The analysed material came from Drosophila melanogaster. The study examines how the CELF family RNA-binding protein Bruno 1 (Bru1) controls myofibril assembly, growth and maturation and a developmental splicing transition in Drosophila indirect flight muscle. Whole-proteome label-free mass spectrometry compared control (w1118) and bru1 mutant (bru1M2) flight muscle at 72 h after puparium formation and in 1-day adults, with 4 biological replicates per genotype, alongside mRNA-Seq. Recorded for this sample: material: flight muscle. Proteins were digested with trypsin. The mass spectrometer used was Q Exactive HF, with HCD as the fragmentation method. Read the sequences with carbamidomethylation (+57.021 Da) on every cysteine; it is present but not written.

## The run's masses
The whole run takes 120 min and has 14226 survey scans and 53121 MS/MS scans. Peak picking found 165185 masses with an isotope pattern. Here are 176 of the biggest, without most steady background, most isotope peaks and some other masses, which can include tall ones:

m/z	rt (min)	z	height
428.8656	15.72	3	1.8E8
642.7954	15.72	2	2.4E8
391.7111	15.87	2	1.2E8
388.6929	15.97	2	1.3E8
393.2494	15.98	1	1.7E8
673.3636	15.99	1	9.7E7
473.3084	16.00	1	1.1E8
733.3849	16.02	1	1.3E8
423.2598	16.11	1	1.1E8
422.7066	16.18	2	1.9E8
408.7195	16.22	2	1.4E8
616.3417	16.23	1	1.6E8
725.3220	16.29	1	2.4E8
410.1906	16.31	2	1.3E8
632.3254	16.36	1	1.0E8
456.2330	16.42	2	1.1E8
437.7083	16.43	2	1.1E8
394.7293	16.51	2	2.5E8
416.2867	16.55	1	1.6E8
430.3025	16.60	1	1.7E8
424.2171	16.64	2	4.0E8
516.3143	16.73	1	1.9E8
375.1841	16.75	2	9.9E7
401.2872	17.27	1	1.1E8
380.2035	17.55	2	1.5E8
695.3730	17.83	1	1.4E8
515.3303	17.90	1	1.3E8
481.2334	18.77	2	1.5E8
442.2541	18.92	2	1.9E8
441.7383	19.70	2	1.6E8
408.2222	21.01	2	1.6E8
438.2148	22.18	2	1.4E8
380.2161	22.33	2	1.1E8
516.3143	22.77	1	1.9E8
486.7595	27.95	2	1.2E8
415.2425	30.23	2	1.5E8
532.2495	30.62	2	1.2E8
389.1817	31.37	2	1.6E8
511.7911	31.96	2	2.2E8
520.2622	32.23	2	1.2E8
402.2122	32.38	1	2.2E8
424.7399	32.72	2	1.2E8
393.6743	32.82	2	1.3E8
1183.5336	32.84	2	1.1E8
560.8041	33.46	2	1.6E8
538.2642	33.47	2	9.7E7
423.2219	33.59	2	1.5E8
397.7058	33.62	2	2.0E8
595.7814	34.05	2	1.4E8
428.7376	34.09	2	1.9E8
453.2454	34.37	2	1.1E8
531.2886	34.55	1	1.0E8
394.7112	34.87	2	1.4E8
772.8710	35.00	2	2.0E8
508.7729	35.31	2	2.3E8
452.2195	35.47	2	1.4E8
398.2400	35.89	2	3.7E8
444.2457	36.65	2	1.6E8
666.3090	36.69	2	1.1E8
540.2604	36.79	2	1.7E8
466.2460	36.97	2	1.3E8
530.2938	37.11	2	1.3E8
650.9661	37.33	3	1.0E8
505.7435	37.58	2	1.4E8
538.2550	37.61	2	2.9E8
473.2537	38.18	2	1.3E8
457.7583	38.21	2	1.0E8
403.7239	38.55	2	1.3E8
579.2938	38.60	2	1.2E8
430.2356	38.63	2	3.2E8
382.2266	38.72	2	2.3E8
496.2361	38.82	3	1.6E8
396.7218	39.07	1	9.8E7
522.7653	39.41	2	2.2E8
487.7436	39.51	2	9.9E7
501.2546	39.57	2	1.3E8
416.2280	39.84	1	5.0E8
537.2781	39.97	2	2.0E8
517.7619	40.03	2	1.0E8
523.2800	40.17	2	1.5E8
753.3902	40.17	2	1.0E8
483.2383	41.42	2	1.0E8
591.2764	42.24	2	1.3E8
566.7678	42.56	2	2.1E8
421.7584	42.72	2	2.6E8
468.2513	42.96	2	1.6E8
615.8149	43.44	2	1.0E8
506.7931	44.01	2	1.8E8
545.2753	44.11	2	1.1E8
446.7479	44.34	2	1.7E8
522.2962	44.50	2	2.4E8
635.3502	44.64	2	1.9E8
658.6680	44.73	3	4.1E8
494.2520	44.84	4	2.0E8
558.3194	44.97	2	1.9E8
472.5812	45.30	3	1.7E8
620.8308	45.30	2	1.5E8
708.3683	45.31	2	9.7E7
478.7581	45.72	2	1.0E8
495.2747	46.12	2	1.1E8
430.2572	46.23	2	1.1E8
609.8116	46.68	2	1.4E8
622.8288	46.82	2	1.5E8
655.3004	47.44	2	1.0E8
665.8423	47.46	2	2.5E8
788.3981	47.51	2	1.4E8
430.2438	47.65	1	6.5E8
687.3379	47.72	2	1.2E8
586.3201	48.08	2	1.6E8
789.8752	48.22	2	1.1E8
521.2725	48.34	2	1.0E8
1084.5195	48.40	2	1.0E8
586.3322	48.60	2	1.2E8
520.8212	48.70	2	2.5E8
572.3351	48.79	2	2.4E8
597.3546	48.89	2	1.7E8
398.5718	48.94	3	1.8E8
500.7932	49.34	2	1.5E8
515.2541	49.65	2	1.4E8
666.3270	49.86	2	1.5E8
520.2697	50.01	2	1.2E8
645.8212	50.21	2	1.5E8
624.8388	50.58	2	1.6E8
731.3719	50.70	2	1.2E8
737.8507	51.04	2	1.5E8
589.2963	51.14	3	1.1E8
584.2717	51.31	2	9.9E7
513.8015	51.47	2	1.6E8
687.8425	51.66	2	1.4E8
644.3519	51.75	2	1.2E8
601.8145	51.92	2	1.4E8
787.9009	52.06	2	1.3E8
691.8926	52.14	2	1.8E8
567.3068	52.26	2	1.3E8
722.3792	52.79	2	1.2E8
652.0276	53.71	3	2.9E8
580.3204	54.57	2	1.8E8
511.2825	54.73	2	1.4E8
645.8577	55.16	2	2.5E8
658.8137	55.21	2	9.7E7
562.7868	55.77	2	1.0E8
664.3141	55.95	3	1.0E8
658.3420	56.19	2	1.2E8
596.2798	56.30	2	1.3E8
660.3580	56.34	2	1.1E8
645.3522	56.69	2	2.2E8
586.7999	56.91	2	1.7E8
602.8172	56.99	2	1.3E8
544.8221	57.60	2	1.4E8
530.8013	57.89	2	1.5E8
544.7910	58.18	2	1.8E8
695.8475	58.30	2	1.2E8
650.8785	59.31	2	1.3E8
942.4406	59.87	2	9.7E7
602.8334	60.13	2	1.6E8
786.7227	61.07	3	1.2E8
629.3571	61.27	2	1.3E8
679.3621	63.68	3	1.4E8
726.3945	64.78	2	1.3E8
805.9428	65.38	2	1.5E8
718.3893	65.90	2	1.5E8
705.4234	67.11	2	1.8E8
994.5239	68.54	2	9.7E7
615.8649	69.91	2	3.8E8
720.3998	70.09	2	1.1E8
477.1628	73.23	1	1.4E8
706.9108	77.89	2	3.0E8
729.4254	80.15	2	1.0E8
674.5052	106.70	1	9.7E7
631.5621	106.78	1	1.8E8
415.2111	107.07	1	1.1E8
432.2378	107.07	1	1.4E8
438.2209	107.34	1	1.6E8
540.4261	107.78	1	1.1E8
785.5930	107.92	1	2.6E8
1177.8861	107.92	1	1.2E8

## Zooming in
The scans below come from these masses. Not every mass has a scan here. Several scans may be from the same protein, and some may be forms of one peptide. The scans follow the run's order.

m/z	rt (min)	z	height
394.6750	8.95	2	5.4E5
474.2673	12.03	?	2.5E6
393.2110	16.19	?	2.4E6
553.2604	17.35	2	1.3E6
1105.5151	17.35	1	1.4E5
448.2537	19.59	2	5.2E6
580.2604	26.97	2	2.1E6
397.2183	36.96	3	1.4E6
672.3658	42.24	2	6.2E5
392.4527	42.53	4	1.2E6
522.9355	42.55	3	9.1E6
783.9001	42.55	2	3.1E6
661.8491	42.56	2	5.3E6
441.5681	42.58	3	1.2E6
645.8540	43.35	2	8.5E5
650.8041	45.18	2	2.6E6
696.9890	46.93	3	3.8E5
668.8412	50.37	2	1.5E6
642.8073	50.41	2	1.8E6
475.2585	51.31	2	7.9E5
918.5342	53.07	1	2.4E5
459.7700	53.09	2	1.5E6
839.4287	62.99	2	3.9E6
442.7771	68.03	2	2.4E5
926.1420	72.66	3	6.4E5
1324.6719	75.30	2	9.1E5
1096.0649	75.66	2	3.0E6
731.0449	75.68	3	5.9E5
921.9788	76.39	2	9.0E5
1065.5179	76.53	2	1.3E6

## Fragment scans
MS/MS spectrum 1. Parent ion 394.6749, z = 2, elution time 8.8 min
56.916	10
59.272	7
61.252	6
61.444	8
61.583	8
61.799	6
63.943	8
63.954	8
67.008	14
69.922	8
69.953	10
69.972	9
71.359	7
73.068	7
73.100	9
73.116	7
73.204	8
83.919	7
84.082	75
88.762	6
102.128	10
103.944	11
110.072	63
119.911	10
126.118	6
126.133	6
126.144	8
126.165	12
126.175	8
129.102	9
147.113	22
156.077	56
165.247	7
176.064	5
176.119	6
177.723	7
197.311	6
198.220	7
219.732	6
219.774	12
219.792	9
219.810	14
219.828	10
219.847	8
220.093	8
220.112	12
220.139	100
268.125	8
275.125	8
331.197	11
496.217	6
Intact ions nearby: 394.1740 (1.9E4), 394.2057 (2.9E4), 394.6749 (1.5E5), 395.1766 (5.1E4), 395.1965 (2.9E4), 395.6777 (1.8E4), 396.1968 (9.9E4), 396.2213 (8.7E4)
Putative IDs: not identified

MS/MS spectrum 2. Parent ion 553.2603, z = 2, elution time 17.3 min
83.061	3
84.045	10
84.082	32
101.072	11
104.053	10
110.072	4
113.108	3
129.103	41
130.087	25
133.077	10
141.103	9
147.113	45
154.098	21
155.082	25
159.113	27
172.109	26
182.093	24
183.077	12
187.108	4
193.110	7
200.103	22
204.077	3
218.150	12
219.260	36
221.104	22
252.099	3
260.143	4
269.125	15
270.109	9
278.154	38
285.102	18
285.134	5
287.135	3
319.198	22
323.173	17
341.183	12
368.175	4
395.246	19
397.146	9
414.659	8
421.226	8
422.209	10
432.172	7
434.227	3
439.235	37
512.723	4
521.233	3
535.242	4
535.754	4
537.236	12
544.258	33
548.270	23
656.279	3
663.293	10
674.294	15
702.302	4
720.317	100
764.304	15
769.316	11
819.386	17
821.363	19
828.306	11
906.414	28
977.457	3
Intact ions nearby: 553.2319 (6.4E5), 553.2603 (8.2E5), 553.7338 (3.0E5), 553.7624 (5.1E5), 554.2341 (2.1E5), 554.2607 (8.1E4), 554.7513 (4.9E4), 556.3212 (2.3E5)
Putative IDs:
1. QASVGDNDTAK [very strong]
Source protein: Acyl-CoA-binding protein homolog (Acbp2, P42281)
Peaks accounted for: 147.113: y1 | 218.150: y2 | 319.198: y3 | 434.227: y4 | 548.270: y5 | 663.293: y6 | 720.317: y7 | 819.386: y8 | 906.414: y9 | 977.457: y10 | 200.103: b2 | 287.135: b3 | 129.103: y1-H2O | 130.087: y1-NH3 | 702.302: y7-H2O | 182.093: b2-H2O | 183.077: b2-NH3 | 269.125: b3-H2O | 270.109: b3-NH3 | 769.316: b8-H2O | 101.072: a1 | 172.109: a2 | 544.258: p-H2O^2 | 159.113: internal SV-CO | 187.108: internal SV | 84.045: Q-NH3 immonium | 84.082: K-NH3 immonium

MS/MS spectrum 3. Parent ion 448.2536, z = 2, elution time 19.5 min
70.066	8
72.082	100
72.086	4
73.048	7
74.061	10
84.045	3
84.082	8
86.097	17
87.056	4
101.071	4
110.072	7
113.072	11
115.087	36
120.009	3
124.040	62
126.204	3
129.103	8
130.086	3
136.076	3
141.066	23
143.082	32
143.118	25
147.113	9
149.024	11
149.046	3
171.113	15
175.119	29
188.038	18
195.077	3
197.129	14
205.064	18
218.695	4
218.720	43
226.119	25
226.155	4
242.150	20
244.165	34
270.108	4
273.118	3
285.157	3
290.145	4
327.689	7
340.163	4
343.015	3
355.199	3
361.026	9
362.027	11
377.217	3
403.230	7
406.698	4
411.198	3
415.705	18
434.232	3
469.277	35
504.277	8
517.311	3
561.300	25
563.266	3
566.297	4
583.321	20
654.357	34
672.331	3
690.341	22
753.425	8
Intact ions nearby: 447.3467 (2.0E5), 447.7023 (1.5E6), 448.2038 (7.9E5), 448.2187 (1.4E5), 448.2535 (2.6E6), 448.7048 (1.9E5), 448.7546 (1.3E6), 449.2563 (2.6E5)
Putative IDs:
1. KPSNQPPK [weak]
2. KPSNPQPK [very weak]
Source protein: Doublesex cognate 73A (dsx-c73A, Q9VV62), if the peptide is right
Fragments explained for the first candidate: 147.113: y1 | 244.165: y2 | 469.277: y4 | 583.321: y5 | 226.155: b2 | 129.103: y1-H2O | 130.086: y1-NH3 | 566.297: y5-NH3 | 70.066: P immonium | 84.045: Q-NH3 immonium | 84.082: K-NH3 immonium | 87.056: N immonium | 101.071: Q immonium

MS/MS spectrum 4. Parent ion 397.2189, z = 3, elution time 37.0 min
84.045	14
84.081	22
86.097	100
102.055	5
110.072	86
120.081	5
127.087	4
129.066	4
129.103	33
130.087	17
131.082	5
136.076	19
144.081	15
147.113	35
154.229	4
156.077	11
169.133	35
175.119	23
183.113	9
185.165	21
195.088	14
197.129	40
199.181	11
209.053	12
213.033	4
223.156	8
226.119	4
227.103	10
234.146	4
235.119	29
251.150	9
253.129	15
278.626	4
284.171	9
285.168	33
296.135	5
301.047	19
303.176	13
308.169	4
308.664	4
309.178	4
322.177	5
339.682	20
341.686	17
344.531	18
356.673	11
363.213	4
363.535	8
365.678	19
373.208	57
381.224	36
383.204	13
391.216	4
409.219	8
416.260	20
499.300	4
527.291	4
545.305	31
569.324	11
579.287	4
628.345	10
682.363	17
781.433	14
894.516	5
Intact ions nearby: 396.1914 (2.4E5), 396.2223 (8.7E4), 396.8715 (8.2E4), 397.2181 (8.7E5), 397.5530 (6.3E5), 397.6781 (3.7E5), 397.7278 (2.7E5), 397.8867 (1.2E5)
Putative IDs:
1. TGHLVHELQR [very strong]
Source protein: HL08109p (Acaa, Q9VL70)
Peaks accounted for: 175.119: y1 | 303.176: y2 | 416.260: y3 | 545.305: y4 | 682.363: y5 | 341.686: y5^2 | 781.433: y6 | 391.216: y6^2 | 894.516: y7 | 344.531: y8^3 | 363.535: y9^3 | 296.135: b3 | 409.219: b4 | 285.168: y2-H2O | 527.291: y4-H2O | 131.082: a2 | 381.224: a4 | 308.169: internal GHL | 84.045: E-H2O immonium | 86.097: L/I immonium | 102.055: E immonium | 110.072: H immonium

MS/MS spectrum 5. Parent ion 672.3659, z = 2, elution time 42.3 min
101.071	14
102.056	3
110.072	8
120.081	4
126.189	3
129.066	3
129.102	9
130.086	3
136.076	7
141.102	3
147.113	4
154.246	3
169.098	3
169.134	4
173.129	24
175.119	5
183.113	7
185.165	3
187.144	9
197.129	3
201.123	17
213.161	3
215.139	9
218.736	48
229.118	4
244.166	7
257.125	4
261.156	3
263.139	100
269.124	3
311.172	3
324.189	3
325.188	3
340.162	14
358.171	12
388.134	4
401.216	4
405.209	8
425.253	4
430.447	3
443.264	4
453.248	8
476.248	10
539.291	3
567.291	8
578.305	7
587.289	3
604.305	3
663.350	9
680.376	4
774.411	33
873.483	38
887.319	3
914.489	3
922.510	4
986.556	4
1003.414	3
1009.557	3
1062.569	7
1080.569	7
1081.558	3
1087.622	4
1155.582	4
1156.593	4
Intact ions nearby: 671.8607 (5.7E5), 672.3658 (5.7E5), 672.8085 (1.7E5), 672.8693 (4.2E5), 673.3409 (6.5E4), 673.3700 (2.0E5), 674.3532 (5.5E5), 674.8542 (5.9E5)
Putative IDs:
1. AGQTIVGLQAGSNK [very strong]
Source protein: Muscle-specific protein 20 (Mp20, P14318)
Peaks accounted for: 147.113: y1 | 261.156: y2 | 405.209: y4 | 476.248: y5 | 604.305: y6 | 774.411: y8 | 873.483: y9 | 986.556: y10 | 129.066: b2 | 257.125: b3 | 358.171: b4 | 129.102: y1-H2O | 130.086: y1-NH3 | 340.162: b4-H2O | 453.248: b5-H2O | 101.071: a2

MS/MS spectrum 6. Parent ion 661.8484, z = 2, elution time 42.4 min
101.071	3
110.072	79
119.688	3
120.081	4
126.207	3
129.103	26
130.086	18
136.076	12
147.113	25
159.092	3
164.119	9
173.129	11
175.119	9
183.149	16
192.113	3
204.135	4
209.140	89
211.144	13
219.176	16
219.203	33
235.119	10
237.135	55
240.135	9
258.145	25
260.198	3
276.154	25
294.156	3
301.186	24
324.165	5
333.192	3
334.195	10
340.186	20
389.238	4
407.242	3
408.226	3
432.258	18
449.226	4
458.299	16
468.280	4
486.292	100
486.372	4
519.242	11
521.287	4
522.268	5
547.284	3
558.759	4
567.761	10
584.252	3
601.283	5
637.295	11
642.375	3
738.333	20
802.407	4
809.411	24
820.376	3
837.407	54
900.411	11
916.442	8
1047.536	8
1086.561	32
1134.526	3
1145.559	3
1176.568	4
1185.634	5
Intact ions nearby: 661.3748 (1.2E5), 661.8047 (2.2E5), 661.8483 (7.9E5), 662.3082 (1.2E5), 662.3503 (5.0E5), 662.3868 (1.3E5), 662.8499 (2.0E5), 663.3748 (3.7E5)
Putative IDs:
1. HVGLNCGVPIEK [very strong]
Source protein: HL08109p (Acaa, Q9VL70)
Peaks accounted for: 147.113: y1 | 276.154: y2 | 389.238: y3 | 486.292: y4 | 642.375: y6 | 802.407: y7 | 916.442: y8 | 1086.561: y10 | 1185.634: y11 | 237.135: b2 | 294.156: b3 | 407.242: b4 | 521.287: b5 | 738.333: b7 | 837.407: b8 | 1047.536: b10 | 1176.568: b11 | 129.103: y1-H2O | 130.086: y1-NH3 | 258.145: y2-H2O | 468.280: y4-H2O | 820.376: b8-NH3 | 209.140: a2 | 809.411: a8 | 183.149: internal PI-CO | 211.144: internal PI | 340.186: internal PIE | 110.072: H immonium

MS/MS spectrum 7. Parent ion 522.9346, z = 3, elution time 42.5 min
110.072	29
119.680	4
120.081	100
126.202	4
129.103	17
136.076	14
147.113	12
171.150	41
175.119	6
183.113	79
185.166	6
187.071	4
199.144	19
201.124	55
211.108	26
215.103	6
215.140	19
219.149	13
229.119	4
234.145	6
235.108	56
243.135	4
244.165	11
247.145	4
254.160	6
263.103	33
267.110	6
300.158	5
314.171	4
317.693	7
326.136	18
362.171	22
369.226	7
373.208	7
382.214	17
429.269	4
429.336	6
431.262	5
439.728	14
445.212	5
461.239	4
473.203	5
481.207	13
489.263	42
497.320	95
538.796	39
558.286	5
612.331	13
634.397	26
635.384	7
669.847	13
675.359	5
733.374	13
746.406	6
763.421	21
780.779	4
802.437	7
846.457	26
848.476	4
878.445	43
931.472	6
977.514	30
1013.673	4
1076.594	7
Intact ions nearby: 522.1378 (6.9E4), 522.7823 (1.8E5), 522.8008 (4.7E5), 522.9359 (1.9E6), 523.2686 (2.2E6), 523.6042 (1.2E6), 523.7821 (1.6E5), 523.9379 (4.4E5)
Putative IDs:
1. EVDFVVDEHPRPK [very strong]
Source protein: HL08109p (Acaa, Q9VL70)
Peaks accounted for: 147.113: y1 | 244.165: y2 | 497.320: y4 | 317.693: y5^2 | 763.421: y6 | 382.214: y6^2 | 878.445: y7 | 439.728: y7^2 | 977.514: y8 | 489.263: y8^2 | 1076.594: y9 | 538.796: y9^2 | 612.331: y10^2 | 669.847: y11^2 | 229.119: b2 | 129.103: y1-H2O | 373.208: y6-H2O^2 | 211.108: b2-H2O | 326.136: b3-H2O | 473.203: b4-H2O | 201.124: a2 | 171.150: internal VV-CO | 199.144: internal VV | 215.103: internal VD | 219.149: internal FV-CO | 235.108: internal DF-CO | 247.145: internal FV | 254.160: internal PR | 263.103: internal DF | 267.110: internal EH | 314.171: internal VVD | 362.171: internal VDF | 461.239: internal VDFV | 481.207: internal VDEH | 110.072: H immonium | 120.081: F immonium

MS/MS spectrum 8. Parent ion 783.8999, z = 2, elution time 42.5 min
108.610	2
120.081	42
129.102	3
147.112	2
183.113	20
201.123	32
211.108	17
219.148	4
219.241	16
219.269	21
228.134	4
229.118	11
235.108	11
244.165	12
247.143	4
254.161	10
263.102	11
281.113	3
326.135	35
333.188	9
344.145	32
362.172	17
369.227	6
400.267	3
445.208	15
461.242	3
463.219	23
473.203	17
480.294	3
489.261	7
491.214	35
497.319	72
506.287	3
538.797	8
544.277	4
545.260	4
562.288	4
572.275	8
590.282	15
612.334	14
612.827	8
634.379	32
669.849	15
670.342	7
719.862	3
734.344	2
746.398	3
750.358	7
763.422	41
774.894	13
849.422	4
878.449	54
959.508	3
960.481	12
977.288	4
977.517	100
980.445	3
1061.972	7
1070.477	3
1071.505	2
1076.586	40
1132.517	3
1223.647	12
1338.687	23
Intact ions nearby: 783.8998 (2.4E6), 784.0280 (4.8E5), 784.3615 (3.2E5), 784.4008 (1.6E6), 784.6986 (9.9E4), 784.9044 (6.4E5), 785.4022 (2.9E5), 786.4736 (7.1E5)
Same neutral mass as scan 7, in a different charge state and at about the same time. Recurring here: scan 7's y6, y7, y8, y8^2, y9, y9^2, y10^2 and y11^2.
Putative IDs:
1. EVDFVVDEHPRPK [very strong]
Source protein: HL08109p (Acaa, Q9VL70)
Peaks accounted for: 147.112: y1 | 244.165: y2 | 400.267: y3 | 497.319: y4 | 634.379: y5 | 763.422: y6 | 878.449: y7 | 977.517: y8 | 489.261: y8^2 | 1076.586: y9 | 538.797: y9^2 | 1223.647: y10 | 612.334: y10^2 | 1338.687: y11 | 669.849: y11^2 | 229.118: b2 | 344.145: b3 | 491.214: b4 | 590.282: b5 | 1070.477: b9 | 129.102: y1-H2O | 480.294: y4-NH3 | 746.398: y6-NH3 | 959.508: y8-H2O | 960.481: y8-NH3 | 211.108: b2-H2O | 326.135: b3-H2O | 473.203: b4-H2O | 572.275: b5-H2O | 201.123: a2 | 463.219: a4 | 562.288: a5 | 774.894: p-H2O^2 | 219.148: internal FV-CO | 235.108: internal DF-CO | 247.143: internal FV | 254.161: internal PR | 263.102: internal DF | 362.172: internal VDF | 461.242: internal VDFV | 120.081: F immonium

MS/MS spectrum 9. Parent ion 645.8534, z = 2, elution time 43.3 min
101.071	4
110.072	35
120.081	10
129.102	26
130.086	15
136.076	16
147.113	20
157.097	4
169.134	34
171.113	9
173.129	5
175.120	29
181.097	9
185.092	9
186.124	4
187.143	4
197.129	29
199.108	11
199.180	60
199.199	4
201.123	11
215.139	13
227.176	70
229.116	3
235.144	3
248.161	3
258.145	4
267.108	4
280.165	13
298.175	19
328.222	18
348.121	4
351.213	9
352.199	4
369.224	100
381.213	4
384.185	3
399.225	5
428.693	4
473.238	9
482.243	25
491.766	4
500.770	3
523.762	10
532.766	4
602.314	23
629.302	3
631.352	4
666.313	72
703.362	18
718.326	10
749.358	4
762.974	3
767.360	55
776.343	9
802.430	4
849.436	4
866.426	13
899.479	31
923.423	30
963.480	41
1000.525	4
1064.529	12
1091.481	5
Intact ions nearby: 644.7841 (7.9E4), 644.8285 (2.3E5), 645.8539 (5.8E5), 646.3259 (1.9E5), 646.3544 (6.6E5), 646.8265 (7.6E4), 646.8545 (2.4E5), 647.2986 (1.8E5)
Putative IDs:
1. LLTPVTPSSM(ox)TK [very strong]
Source protein: IP03738p (CG15780, Q9W4B0)
Peaks accounted for: 147.113: y1 | 248.161: y2 | 666.313: y6 | 767.360: y7 | 384.185: y7^2 | 866.426: y8 | 963.480: y9 | 482.243: y9^2 | 1064.529: y10 | 532.766: y10^2 | 227.176: b2 | 328.222: b3 | 129.102: y1-H2O | 130.086: y1-NH3 | 602.314: y6-CH4SO | 703.362: y7-CH4SO | 802.430: y8-CH4SO | 899.479: y9-CH4SO | 473.238: y9-H2O^2 | 1000.525: y10-CH4SO | 500.770: y10-CH4SO^2 | 523.762: y10-H2O^2 | 199.180: a2 | 157.097: internal PS-CO | 169.134: internal PV-CO | 171.113: internal TP-CO | 173.129: internal VT-CO | 181.097: internal TP-H2O | 185.092: internal PS | 187.143: internal LT-CO | 197.129: internal PV | 199.108: internal TP | 201.123: internal VT | 215.139: internal LT | 280.165: internal TPV-H2O | 298.175: internal TPV | 399.225: internal TPVT

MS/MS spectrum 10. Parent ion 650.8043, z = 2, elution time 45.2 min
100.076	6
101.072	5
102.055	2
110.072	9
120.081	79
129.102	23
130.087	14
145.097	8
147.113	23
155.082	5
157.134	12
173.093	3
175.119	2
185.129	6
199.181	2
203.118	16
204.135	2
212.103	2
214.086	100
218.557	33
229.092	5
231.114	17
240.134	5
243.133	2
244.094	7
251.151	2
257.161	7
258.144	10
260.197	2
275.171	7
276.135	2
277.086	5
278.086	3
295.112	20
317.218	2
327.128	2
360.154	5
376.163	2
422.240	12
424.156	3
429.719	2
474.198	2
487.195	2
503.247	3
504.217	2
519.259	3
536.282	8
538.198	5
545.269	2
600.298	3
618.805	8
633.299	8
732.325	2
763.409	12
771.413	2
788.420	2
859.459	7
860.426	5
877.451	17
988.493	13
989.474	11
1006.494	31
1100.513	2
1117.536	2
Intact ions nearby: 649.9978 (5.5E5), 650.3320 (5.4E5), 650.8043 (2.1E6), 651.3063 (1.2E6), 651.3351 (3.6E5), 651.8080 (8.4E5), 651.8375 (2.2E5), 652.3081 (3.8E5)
Putative IDs:
1. FM(ox)ENINNFQK [very strong]
Source protein: Muscle-specific protein 20 (Mp20, P14318)
Peaks accounted for: 147.113: y1 | 275.171: y2 | 422.240: y3 | 536.282: y4 | 763.409: y6 | 877.451: y7 | 1006.494: y8 | 295.112: b2 | 424.156: b3 | 538.198: b4 | 129.102: y1-H2O | 130.087: y1-NH3 | 257.161: y2-H2O | 258.144: y2-NH3 | 519.259: y4-NH3 | 633.299: y5-NH3 | 860.426: y7-NH3 | 988.493: y8-H2O | 989.474: y8-NH3 | 231.114: b2-CH4SO | 360.154: b3-CH4SO | 474.198: b4-CH4SO | 618.805: p-CH4SO^2 | 229.092: internal NN | 244.094: internal EN | 276.135: internal FQ | 277.086: internal M(ox)E | 376.163: internal NNF | 504.217: internal NNFQ | 101.072: Q immonium | 102.055: E immonium | 120.081: F immonium

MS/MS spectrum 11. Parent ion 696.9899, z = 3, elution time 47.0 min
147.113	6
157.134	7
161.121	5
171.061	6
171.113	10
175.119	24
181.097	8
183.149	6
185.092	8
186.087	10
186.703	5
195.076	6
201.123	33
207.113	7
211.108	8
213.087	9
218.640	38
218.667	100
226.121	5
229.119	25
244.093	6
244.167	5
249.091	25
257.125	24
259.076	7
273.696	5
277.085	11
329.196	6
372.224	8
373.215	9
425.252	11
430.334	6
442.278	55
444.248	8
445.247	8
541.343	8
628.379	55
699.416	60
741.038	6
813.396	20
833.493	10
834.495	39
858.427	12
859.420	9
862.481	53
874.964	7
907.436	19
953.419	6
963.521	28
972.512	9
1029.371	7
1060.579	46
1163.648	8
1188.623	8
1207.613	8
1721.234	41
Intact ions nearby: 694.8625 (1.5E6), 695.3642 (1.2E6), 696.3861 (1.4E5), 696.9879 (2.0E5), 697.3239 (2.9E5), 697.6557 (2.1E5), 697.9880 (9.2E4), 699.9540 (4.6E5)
Putative IDs:
1. M(ox)EGPM(ox)AHDQPTYASVPGIR [very strong]
Source protein: Doublesex cognate 73A (dsx-c73A, Q9VV62)
Peaks accounted for: 175.119: y1 | 442.278: y4 | 541.343: y5 | 628.379: y6 | 699.416: y7 | 862.481: y8 | 963.521: y9 | 1060.579: y10 | 1188.623: y11 | 277.085: b2 | 1029.371: b9 | 425.252: y4-NH3 | 213.087: b2-CH4SO | 259.076: b2-H2O | 249.091: a2 | 171.113: internal GI | 244.093: internal DQ

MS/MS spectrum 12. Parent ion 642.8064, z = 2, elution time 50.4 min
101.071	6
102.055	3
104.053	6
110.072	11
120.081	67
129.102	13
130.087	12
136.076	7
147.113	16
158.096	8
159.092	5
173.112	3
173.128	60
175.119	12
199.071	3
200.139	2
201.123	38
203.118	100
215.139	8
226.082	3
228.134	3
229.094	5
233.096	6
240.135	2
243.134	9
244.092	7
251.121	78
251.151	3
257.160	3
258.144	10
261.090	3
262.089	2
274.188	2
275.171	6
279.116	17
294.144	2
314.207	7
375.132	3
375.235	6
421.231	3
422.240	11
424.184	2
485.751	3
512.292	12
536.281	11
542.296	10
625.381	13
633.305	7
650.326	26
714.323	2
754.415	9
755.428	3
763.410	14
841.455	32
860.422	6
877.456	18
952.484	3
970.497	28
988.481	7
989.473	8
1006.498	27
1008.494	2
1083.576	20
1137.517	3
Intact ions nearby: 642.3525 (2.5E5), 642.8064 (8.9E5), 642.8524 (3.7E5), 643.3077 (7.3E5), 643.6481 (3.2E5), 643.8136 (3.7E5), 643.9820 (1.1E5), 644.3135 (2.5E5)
Compared with scan 10, the neutral mass is about 16.00 Da lighter. The peaks in common include scan 10's y1, y2, y3, y4, y6, y7 and y8. Shifted by that mass: scan 10's b2 to 279.116.
Putative IDs:
1. FMENINNFQK [very strong]
Source protein: Muscle-specific protein 20 (Mp20, P14318)
Peaks accounted for: 147.113: y1 | 275.171: y2 | 422.240: y3 | 536.281: y4 | 650.326: y5 | 763.410: y6 | 877.456: y7 | 1006.498: y8 | 279.116: b2 | 129.102: y1-H2O | 130.087: y1-NH3 | 257.160: y2-H2O | 258.144: y2-NH3 | 860.422: y7-NH3 | 988.481: y8-H2O | 989.473: y8-NH3 | 251.121: a2 | 200.139: internal NI-CO | 226.082: internal EN-H2O | 228.134: internal NI | 229.094: internal NN | 233.096: internal ME-CO | 244.092: internal EN | 261.090: internal ME | 375.132: internal MEN | 101.071: Q immonium | 102.055: E immonium | 104.053: M immonium | 120.081: F immonium
Probably mixed in: SLLESELHTVR, 2+, precursor 642.35. Ions: 175.119: y1 | 201.123: b2 | 274.188: y2 | 314.207: b3 | 375.235: y3 | 512.292: y4 | 625.381: y5 | 754.415: y6 | 841.455: y7 | 970.497: y8 | 1083.576: y9

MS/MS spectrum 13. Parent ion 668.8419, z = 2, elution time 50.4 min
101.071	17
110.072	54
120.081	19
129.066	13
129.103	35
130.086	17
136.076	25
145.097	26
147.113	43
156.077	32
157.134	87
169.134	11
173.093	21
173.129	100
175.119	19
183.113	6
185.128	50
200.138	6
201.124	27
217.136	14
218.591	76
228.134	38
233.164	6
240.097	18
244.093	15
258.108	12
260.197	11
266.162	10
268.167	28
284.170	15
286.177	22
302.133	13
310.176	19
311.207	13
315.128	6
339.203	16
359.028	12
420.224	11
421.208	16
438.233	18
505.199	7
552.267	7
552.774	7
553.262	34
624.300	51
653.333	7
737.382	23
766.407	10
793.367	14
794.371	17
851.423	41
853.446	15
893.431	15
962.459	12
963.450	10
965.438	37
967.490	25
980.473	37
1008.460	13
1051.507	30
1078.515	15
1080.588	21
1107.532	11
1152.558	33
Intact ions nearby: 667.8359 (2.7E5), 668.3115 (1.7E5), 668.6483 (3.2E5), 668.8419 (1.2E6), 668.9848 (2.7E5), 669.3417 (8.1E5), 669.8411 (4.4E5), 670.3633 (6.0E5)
Putative IDs:
1. ALTAENLADQYK [very strong]
Source protein: HL08109p (Acaa, Q9VL70)
Peaks accounted for: 147.113: y1 | 310.176: y2 | 438.233: y3 | 553.262: y4 | 624.300: y5 | 737.382: y6 | 851.423: y7 | 980.473: y8 | 1051.507: y9 | 1152.558: y10 | 185.128: b2 | 286.177: b3 | 129.103: y1-H2O | 130.086: y1-NH3 | 420.224: y3-H2O | 421.208: y3-NH3 | 962.459: y8-H2O | 963.450: y8-NH3 | 268.167: b3-H2O | 339.203: b4-H2O | 766.407: b8-H2O | 157.134: a2 | 145.097: internal TA-CO | 173.093: internal TA | 200.138: internal NL-CO | 228.134: internal NL | 244.093: internal EN | 302.133: internal TAE | 315.128: internal AEN | 101.071: Q immonium | 136.076: Y immonium

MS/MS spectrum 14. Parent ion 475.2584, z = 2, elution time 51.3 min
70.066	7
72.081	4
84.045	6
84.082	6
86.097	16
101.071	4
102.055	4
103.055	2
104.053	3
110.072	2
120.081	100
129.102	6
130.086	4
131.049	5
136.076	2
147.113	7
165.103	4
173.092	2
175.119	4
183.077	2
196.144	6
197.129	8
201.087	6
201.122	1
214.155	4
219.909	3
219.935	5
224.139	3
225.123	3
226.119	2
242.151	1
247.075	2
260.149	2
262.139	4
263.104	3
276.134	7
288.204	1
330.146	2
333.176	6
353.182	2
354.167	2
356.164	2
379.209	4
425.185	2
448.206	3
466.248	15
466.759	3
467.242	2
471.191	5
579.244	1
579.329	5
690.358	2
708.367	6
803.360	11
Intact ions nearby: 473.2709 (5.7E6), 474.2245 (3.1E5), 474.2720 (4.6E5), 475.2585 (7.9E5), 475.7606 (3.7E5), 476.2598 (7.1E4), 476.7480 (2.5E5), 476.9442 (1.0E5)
Putative IDs:
1. QLELSGFR [very strong]
Source protein: Pyrroline-5-carboxylate reductase (P5cr-2, Q9VEJ3)
Peaks accounted for: 175.119: y1 | 379.209: y3 | 466.248: y4 | 579.329: y5 | 708.367: y6 | 242.151: b2 | 690.358: y6-H2O | 224.139: b2-H2O | 225.123: b2-NH3 | 353.182: b3-H2O | 354.167: b3-NH3 | 101.071: a1 | 214.155: a2 | 201.122: internal LS | 84.045: E-H2O immonium | 86.097: L/I immonium | 102.055: E immonium | 120.081: F immonium

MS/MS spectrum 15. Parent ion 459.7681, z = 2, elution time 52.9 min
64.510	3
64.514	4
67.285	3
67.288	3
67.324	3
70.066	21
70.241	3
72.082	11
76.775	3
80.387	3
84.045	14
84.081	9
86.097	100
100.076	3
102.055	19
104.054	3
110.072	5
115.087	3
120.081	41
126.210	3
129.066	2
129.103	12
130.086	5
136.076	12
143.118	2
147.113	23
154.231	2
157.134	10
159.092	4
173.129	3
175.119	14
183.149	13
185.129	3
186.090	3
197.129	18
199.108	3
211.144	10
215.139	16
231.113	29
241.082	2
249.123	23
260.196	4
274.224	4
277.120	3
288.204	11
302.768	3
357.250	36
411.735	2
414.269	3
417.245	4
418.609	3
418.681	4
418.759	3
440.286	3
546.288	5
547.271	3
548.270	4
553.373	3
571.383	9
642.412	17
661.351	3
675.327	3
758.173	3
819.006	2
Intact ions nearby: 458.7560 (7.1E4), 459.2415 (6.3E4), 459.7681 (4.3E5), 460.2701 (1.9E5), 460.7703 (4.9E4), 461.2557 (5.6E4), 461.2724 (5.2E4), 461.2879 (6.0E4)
Putative IDs:
1. EFALTPIK [strong]
Source protein: Regulator of chromosome condensation (Rcc1, P25171)
Peaks accounted for: 147.113: y1 | 260.196: y2 | 357.250: y3 | 571.383: y5 | 642.412: y6 | 277.120: b2 | 129.103: y1-H2O | 130.086: y1-NH3 | 440.286: y4-H2O | 553.373: y5-H2O | 102.055: a1 | 249.123: a2 | 157.134: internal AL-CO | 183.149: internal PI-CO | 185.129: internal AL | 197.129: internal LT-H2O | 199.108: internal TP | 211.144: internal PI | 215.139: internal LT | 70.066: P immonium | 84.045: E-H2O immonium | 84.081: K-NH3 immonium | 86.097: L/I immonium | 120.081: F immonium

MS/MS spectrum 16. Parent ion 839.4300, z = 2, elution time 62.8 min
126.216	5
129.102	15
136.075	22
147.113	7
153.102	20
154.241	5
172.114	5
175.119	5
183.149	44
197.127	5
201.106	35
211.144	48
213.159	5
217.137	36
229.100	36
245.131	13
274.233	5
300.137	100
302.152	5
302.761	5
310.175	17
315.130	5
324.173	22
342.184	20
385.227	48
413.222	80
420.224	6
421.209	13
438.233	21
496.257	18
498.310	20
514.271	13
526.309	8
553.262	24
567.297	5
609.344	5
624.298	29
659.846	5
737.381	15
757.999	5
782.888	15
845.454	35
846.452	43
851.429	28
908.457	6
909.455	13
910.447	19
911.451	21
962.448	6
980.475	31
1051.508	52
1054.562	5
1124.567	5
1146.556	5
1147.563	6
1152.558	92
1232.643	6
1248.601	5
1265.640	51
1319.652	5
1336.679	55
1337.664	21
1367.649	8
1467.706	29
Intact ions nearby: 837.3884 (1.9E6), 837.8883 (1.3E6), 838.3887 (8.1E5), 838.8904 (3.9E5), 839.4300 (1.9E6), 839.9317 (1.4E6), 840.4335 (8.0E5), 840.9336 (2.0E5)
Relative to scan 13, the neutral mass is about 341.18 Da heavier. Recurring here: scan 13's y3, y4, y5, y6, y7, y8, y9 and y10. Moved by the same mass: scan 13's b2 to 526.309 (b5 here).
Putative IDs:
1. LPMALTAENLADQYK [very strong]
Source protein: HL08109p (Acaa, Q9VL70)
Peaks accounted for: 147.113: y1 | 310.175: y2 | 438.233: y3 | 553.262: y4 | 624.298: y5 | 737.381: y6 | 851.429: y7 | 980.475: y8 | 1051.508: y9 | 1152.558: y10 | 1265.640: y11 | 1336.679: y12 | 1467.706: y13 | 782.888: y14^2 | 211.144: b2 | 342.184: b3 | 413.222: b4 | 526.309: b5 | 1054.562: b10 | 129.102: y1-H2O | 420.224: y3-H2O | 421.209: y3-NH3 | 962.448: y8-H2O | 1248.601: y11-NH3 | 1319.652: y12-NH3 | 659.846: y12-H2O^2 | 324.173: b3-H2O | 609.344: b6-H2O | 183.149: a2 | 385.227: a4 | 498.310: a5 | 201.106: internal PM-CO | 229.100: internal PM | 300.137: internal PMA | 315.130: internal AEN | 514.271: internal PMALT | 136.075: Y immonium

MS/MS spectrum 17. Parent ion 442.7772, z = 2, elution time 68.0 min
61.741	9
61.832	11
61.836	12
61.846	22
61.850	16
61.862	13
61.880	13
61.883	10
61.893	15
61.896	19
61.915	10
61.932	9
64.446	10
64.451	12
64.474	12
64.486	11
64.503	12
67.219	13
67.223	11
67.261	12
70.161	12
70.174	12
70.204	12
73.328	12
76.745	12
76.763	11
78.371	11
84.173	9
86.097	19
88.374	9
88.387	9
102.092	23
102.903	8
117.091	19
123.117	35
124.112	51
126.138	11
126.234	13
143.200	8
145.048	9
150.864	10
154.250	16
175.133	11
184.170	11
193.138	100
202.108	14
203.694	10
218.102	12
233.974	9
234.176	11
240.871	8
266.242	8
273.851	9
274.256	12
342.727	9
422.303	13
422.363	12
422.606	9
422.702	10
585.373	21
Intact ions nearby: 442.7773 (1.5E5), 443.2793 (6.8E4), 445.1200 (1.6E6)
Putative IDs: unknown

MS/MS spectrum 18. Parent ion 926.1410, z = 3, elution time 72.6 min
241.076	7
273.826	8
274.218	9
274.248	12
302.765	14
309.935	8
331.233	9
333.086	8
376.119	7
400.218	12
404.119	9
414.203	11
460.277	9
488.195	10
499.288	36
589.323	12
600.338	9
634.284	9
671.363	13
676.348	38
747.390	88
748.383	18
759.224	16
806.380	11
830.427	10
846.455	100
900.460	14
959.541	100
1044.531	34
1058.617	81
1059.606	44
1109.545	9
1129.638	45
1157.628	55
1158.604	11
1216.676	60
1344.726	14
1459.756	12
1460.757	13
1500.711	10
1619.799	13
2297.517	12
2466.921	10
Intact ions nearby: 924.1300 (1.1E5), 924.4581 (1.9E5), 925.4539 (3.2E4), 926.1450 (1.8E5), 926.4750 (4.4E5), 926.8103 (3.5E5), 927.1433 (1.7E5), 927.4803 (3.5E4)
Putative IDs:
1. KN(deam)GVVTAGTASGICDGASAVIVASEEALK [strong]
Source protein: HL08109p (Acaa, Q9VL70)
Peaks accounted for: 331.233: y3 | 460.277: y4 | 589.323: y5 | 676.348: y6 | 747.390: y7 | 846.455: y8 | 959.541: y9 | 1058.617: y10 | 1129.638: y11 | 1216.676: y12 | 1344.726: y14 | 1459.756: y15 | 1619.799: y16 | 400.218: b4 | 499.288: b5 | 600.338: b6 | 671.363: b7 | 1044.531: b12 | 1157.628: b13 | 333.086: internal CDG | 1460.757: y15 iso1

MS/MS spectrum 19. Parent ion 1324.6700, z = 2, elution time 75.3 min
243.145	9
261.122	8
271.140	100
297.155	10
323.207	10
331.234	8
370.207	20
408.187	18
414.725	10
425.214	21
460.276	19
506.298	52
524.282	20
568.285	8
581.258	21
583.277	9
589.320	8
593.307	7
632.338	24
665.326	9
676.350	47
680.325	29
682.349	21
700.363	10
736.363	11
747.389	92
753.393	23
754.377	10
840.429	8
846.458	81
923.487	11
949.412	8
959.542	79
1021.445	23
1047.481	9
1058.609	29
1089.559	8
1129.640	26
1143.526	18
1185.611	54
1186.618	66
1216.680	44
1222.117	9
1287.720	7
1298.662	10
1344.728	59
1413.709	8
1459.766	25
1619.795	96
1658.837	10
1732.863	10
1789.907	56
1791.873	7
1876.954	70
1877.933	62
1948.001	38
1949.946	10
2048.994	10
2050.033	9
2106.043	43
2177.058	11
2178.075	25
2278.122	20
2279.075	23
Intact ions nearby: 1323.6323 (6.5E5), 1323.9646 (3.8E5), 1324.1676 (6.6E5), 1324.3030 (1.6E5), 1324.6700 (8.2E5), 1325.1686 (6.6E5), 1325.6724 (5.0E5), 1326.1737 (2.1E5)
Putative IDs:
1. NGVVTAGTASGICDGASAVIVASEEALK via the M+1 peak [very strong]
Source protein: HL08109p (Acaa, Q9VL70)
Peaks accounted for: 331.234: y3 | 460.276: y4 | 589.320: y5 | 676.350: y6 | 747.389: y7 | 846.458: y8 | 959.542: y9 | 1058.609: y10 | 1129.640: y11 | 1216.680: y12 | 1287.720: y13 | 1344.728: y14 | 1459.766: y15 | 1619.795: y16 | 1732.863: y17 | 1789.907: y18 | 1876.954: y19 | 2048.994: y21 | 2106.043: y22 | 2177.058: y23 | 2278.122: y24 | 271.140: b3 | 370.207: b4 | 700.363: b8 | 524.282: b6-H2O | 682.349: b8-H2O | 753.393: b9-H2O | 754.377: b9-NH3 | 840.429: b10-H2O | 243.145: a3 | 2178.075: y23 iso1

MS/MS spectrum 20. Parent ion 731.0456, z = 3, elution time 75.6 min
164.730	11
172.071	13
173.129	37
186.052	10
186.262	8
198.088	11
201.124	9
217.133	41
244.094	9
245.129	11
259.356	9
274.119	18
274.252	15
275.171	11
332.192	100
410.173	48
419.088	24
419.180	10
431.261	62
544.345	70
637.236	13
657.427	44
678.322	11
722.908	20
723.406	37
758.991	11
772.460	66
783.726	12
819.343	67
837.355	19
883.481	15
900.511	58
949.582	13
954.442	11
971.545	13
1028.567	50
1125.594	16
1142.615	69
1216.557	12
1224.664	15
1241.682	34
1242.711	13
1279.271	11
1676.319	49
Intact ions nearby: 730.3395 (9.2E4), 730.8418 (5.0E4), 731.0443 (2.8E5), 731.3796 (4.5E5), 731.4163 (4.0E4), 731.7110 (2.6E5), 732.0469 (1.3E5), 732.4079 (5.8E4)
Putative IDs:
1. LCGSGFQSIVNGAQDILVGGAK [very strong]
Source protein: HL08109p (Acaa, Q9VL70)
Peaks accounted for: 275.171: y3 | 332.192: y4 | 431.261: y5 | 544.345: y6 | 657.427: y7 | 772.460: y8 | 900.511: y9 | 971.545: y10 | 1028.567: y11 | 1142.615: y12 | 1241.682: y13 | 274.119: b2 | 837.355: b8 | 201.124: y2-NH3 | 883.481: y9-NH3 | 1125.594: y12-NH3 | 1224.664: y13-NH3 | 819.343: b8-H2O | 172.071: internal NG | 244.094: internal QD

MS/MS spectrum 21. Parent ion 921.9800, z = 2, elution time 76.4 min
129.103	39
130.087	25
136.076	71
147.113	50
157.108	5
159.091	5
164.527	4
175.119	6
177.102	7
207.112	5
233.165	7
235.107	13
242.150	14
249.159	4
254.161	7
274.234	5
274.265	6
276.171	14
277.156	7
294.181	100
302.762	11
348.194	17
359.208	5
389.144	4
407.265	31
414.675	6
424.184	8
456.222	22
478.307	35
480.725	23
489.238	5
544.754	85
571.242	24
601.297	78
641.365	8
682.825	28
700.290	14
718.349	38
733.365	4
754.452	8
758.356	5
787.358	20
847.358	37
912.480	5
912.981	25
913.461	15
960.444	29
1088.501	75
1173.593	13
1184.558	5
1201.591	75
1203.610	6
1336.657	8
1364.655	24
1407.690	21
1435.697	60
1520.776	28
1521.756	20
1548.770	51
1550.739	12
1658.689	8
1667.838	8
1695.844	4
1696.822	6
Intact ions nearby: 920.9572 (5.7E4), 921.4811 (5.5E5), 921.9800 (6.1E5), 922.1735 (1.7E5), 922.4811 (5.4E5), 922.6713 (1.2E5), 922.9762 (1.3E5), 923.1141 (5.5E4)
Putative IDs:
1. RPSDDEFLQLYALFK via the M+1 peak [very strong]
Source protein: Acyl-CoA-binding protein homolog (Acbp2, P42281)
Peaks accounted for: 147.113: y1 | 294.181: y2 | 407.265: y3 | 478.307: y4 | 641.365: y5 | 754.452: y6 | 254.161: b2 | 456.222: b4 | 571.242: b5 | 700.290: b6 | 847.358: b7 | 424.184: b7^2 | 960.444: b8 | 480.725: b8^2 | 1088.501: b9 | 544.754: b9^2 | 1201.591: b10 | 601.297: b10^2 | 1364.655: b11 | 682.825: b11^2 | 1435.697: b12 | 718.349: b12^2 | 1548.770: b13 | 1695.844: b14 | 129.103: y1-H2O | 130.087: y1-NH3 | 276.171: y2-H2O | 277.156: y2-NH3 | 1667.838: y14-H2O | 1184.558: b10-NH3 | 1173.593: a10 | 1336.657: a11 | 1407.690: a12 | 1520.776: a13 | 912.480: p-H2O^2 | 207.112: internal YA-CO | 235.107: internal YA | 242.150: internal LQ | 348.194: internal LYA | 136.076: Y immonium | 912.981: p-H2O^2 iso1

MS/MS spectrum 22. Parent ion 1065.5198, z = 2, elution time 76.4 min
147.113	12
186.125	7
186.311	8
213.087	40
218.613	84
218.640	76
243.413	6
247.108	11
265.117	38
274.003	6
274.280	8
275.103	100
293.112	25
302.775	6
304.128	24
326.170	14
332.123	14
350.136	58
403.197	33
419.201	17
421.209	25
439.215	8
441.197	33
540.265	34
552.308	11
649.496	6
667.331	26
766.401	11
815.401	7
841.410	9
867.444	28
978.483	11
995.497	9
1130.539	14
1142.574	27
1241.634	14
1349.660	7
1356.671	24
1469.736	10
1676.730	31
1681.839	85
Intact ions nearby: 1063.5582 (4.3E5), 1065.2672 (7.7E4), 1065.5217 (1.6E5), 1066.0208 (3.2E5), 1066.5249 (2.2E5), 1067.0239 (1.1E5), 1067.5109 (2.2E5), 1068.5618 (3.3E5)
Putative IDs:
1. EYGVPDIDVFQTVDLYEK [very strong]
Source protein: Muscle-specific protein 20 (Mp20, P14318)
Peaks accounted for: 147.113: y1 | 439.215: y3 | 552.308: y4 | 667.331: y5 | 766.401: y6 | 867.444: y7 | 995.497: y8 | 1142.574: y9 | 1241.634: y10 | 1356.671: y11 | 1469.736: y12 | 1681.839: y14 | 841.410: y14^2 | 293.112: b2 | 350.136: b3 | 421.209: y3-H2O | 978.483: y8-NH3 | 275.103: b2-H2O | 332.123: b3-H2O | 265.117: a2 | 213.087: internal PD | 326.170: internal PDI | 441.197: internal PDID | 540.265: internal PDIDV

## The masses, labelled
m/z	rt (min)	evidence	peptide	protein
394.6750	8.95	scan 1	no label	-
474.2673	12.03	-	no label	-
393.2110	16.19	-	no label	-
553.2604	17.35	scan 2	QASVGDNDTAK	Acbp2
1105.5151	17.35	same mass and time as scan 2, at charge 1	QASVGDNDTAK	Acbp2
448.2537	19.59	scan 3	KPSNQPPK (only a guess)	dsx-c73A, if the peptide is right
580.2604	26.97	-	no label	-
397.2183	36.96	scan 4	TGHLVHELQR	Acaa
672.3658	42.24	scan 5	AGQTIVGLQAGSNK	Mp20
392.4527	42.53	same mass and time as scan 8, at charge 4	EVDFVVDEHPRPK	Acaa
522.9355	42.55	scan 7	EVDFVVDEHPRPK	Acaa
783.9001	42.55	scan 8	EVDFVVDEHPRPK	Acaa
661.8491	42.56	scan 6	HVGLNCGVPIEK	Acaa
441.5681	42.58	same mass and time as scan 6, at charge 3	HVGLNCGVPIEK	Acaa
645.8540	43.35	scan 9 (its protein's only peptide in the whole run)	LLTPVTPSSM(ox)TK	IP03738p (Q9W4B0) (rests on one peptide)
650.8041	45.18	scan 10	FM(ox)ENINNFQK	Mp20
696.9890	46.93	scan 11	M(ox)EGPM(ox)AHDQPTYASVPGIR	dsx-c73A
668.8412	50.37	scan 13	ALTAENLADQYK	Acaa
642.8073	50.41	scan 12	FMENINNFQK	Mp20
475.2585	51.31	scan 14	QLELSGFR	P5cr-2
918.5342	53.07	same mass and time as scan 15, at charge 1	EFALTPIK	Rcc1
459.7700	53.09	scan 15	EFALTPIK	Rcc1
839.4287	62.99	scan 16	LPMALTAENLADQYK	Acaa
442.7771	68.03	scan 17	no label	-
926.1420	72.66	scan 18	KN(deam)GVVTAGTASGICDGASAVIVASEEALK	Acaa
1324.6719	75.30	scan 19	NGVVTAGTASGICDGASAVIVASEEALK via the M+1 peak	Acaa
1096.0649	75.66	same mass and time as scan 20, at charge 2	LCGSGFQSIVNGAQDILVGGAK	Acaa
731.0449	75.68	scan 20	LCGSGFQSIVNGAQDILVGGAK	Acaa
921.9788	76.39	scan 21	RPSDDEFLQLYALFK via the M+1 peak	Acbp2
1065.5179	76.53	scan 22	EYGVPDIDVFQTVDLYEK	Mp20

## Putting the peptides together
- Scans 2 and 21: 2 peptides of Acyl-CoA-binding protein homolog (Acbp2, P42281). These scans cover residues 19-44 of its 86 residues.
- Scans 4, 6, 7, 8, 13, 16, 18, 19 and 20: 8 peptides of HL08109p (Acaa, Q9VL70). These scans cover residues 74-85, 93-114, 161-175, 216-228, 243-271 and 364-373 of its 398 residues.
- Scans 5, 10, 12 and 22: 3 peptides of Muscle-specific protein 20 (Mp20, P14318). These scans cover residues 75-84, 88-105 and 152-165 of its 184 residues.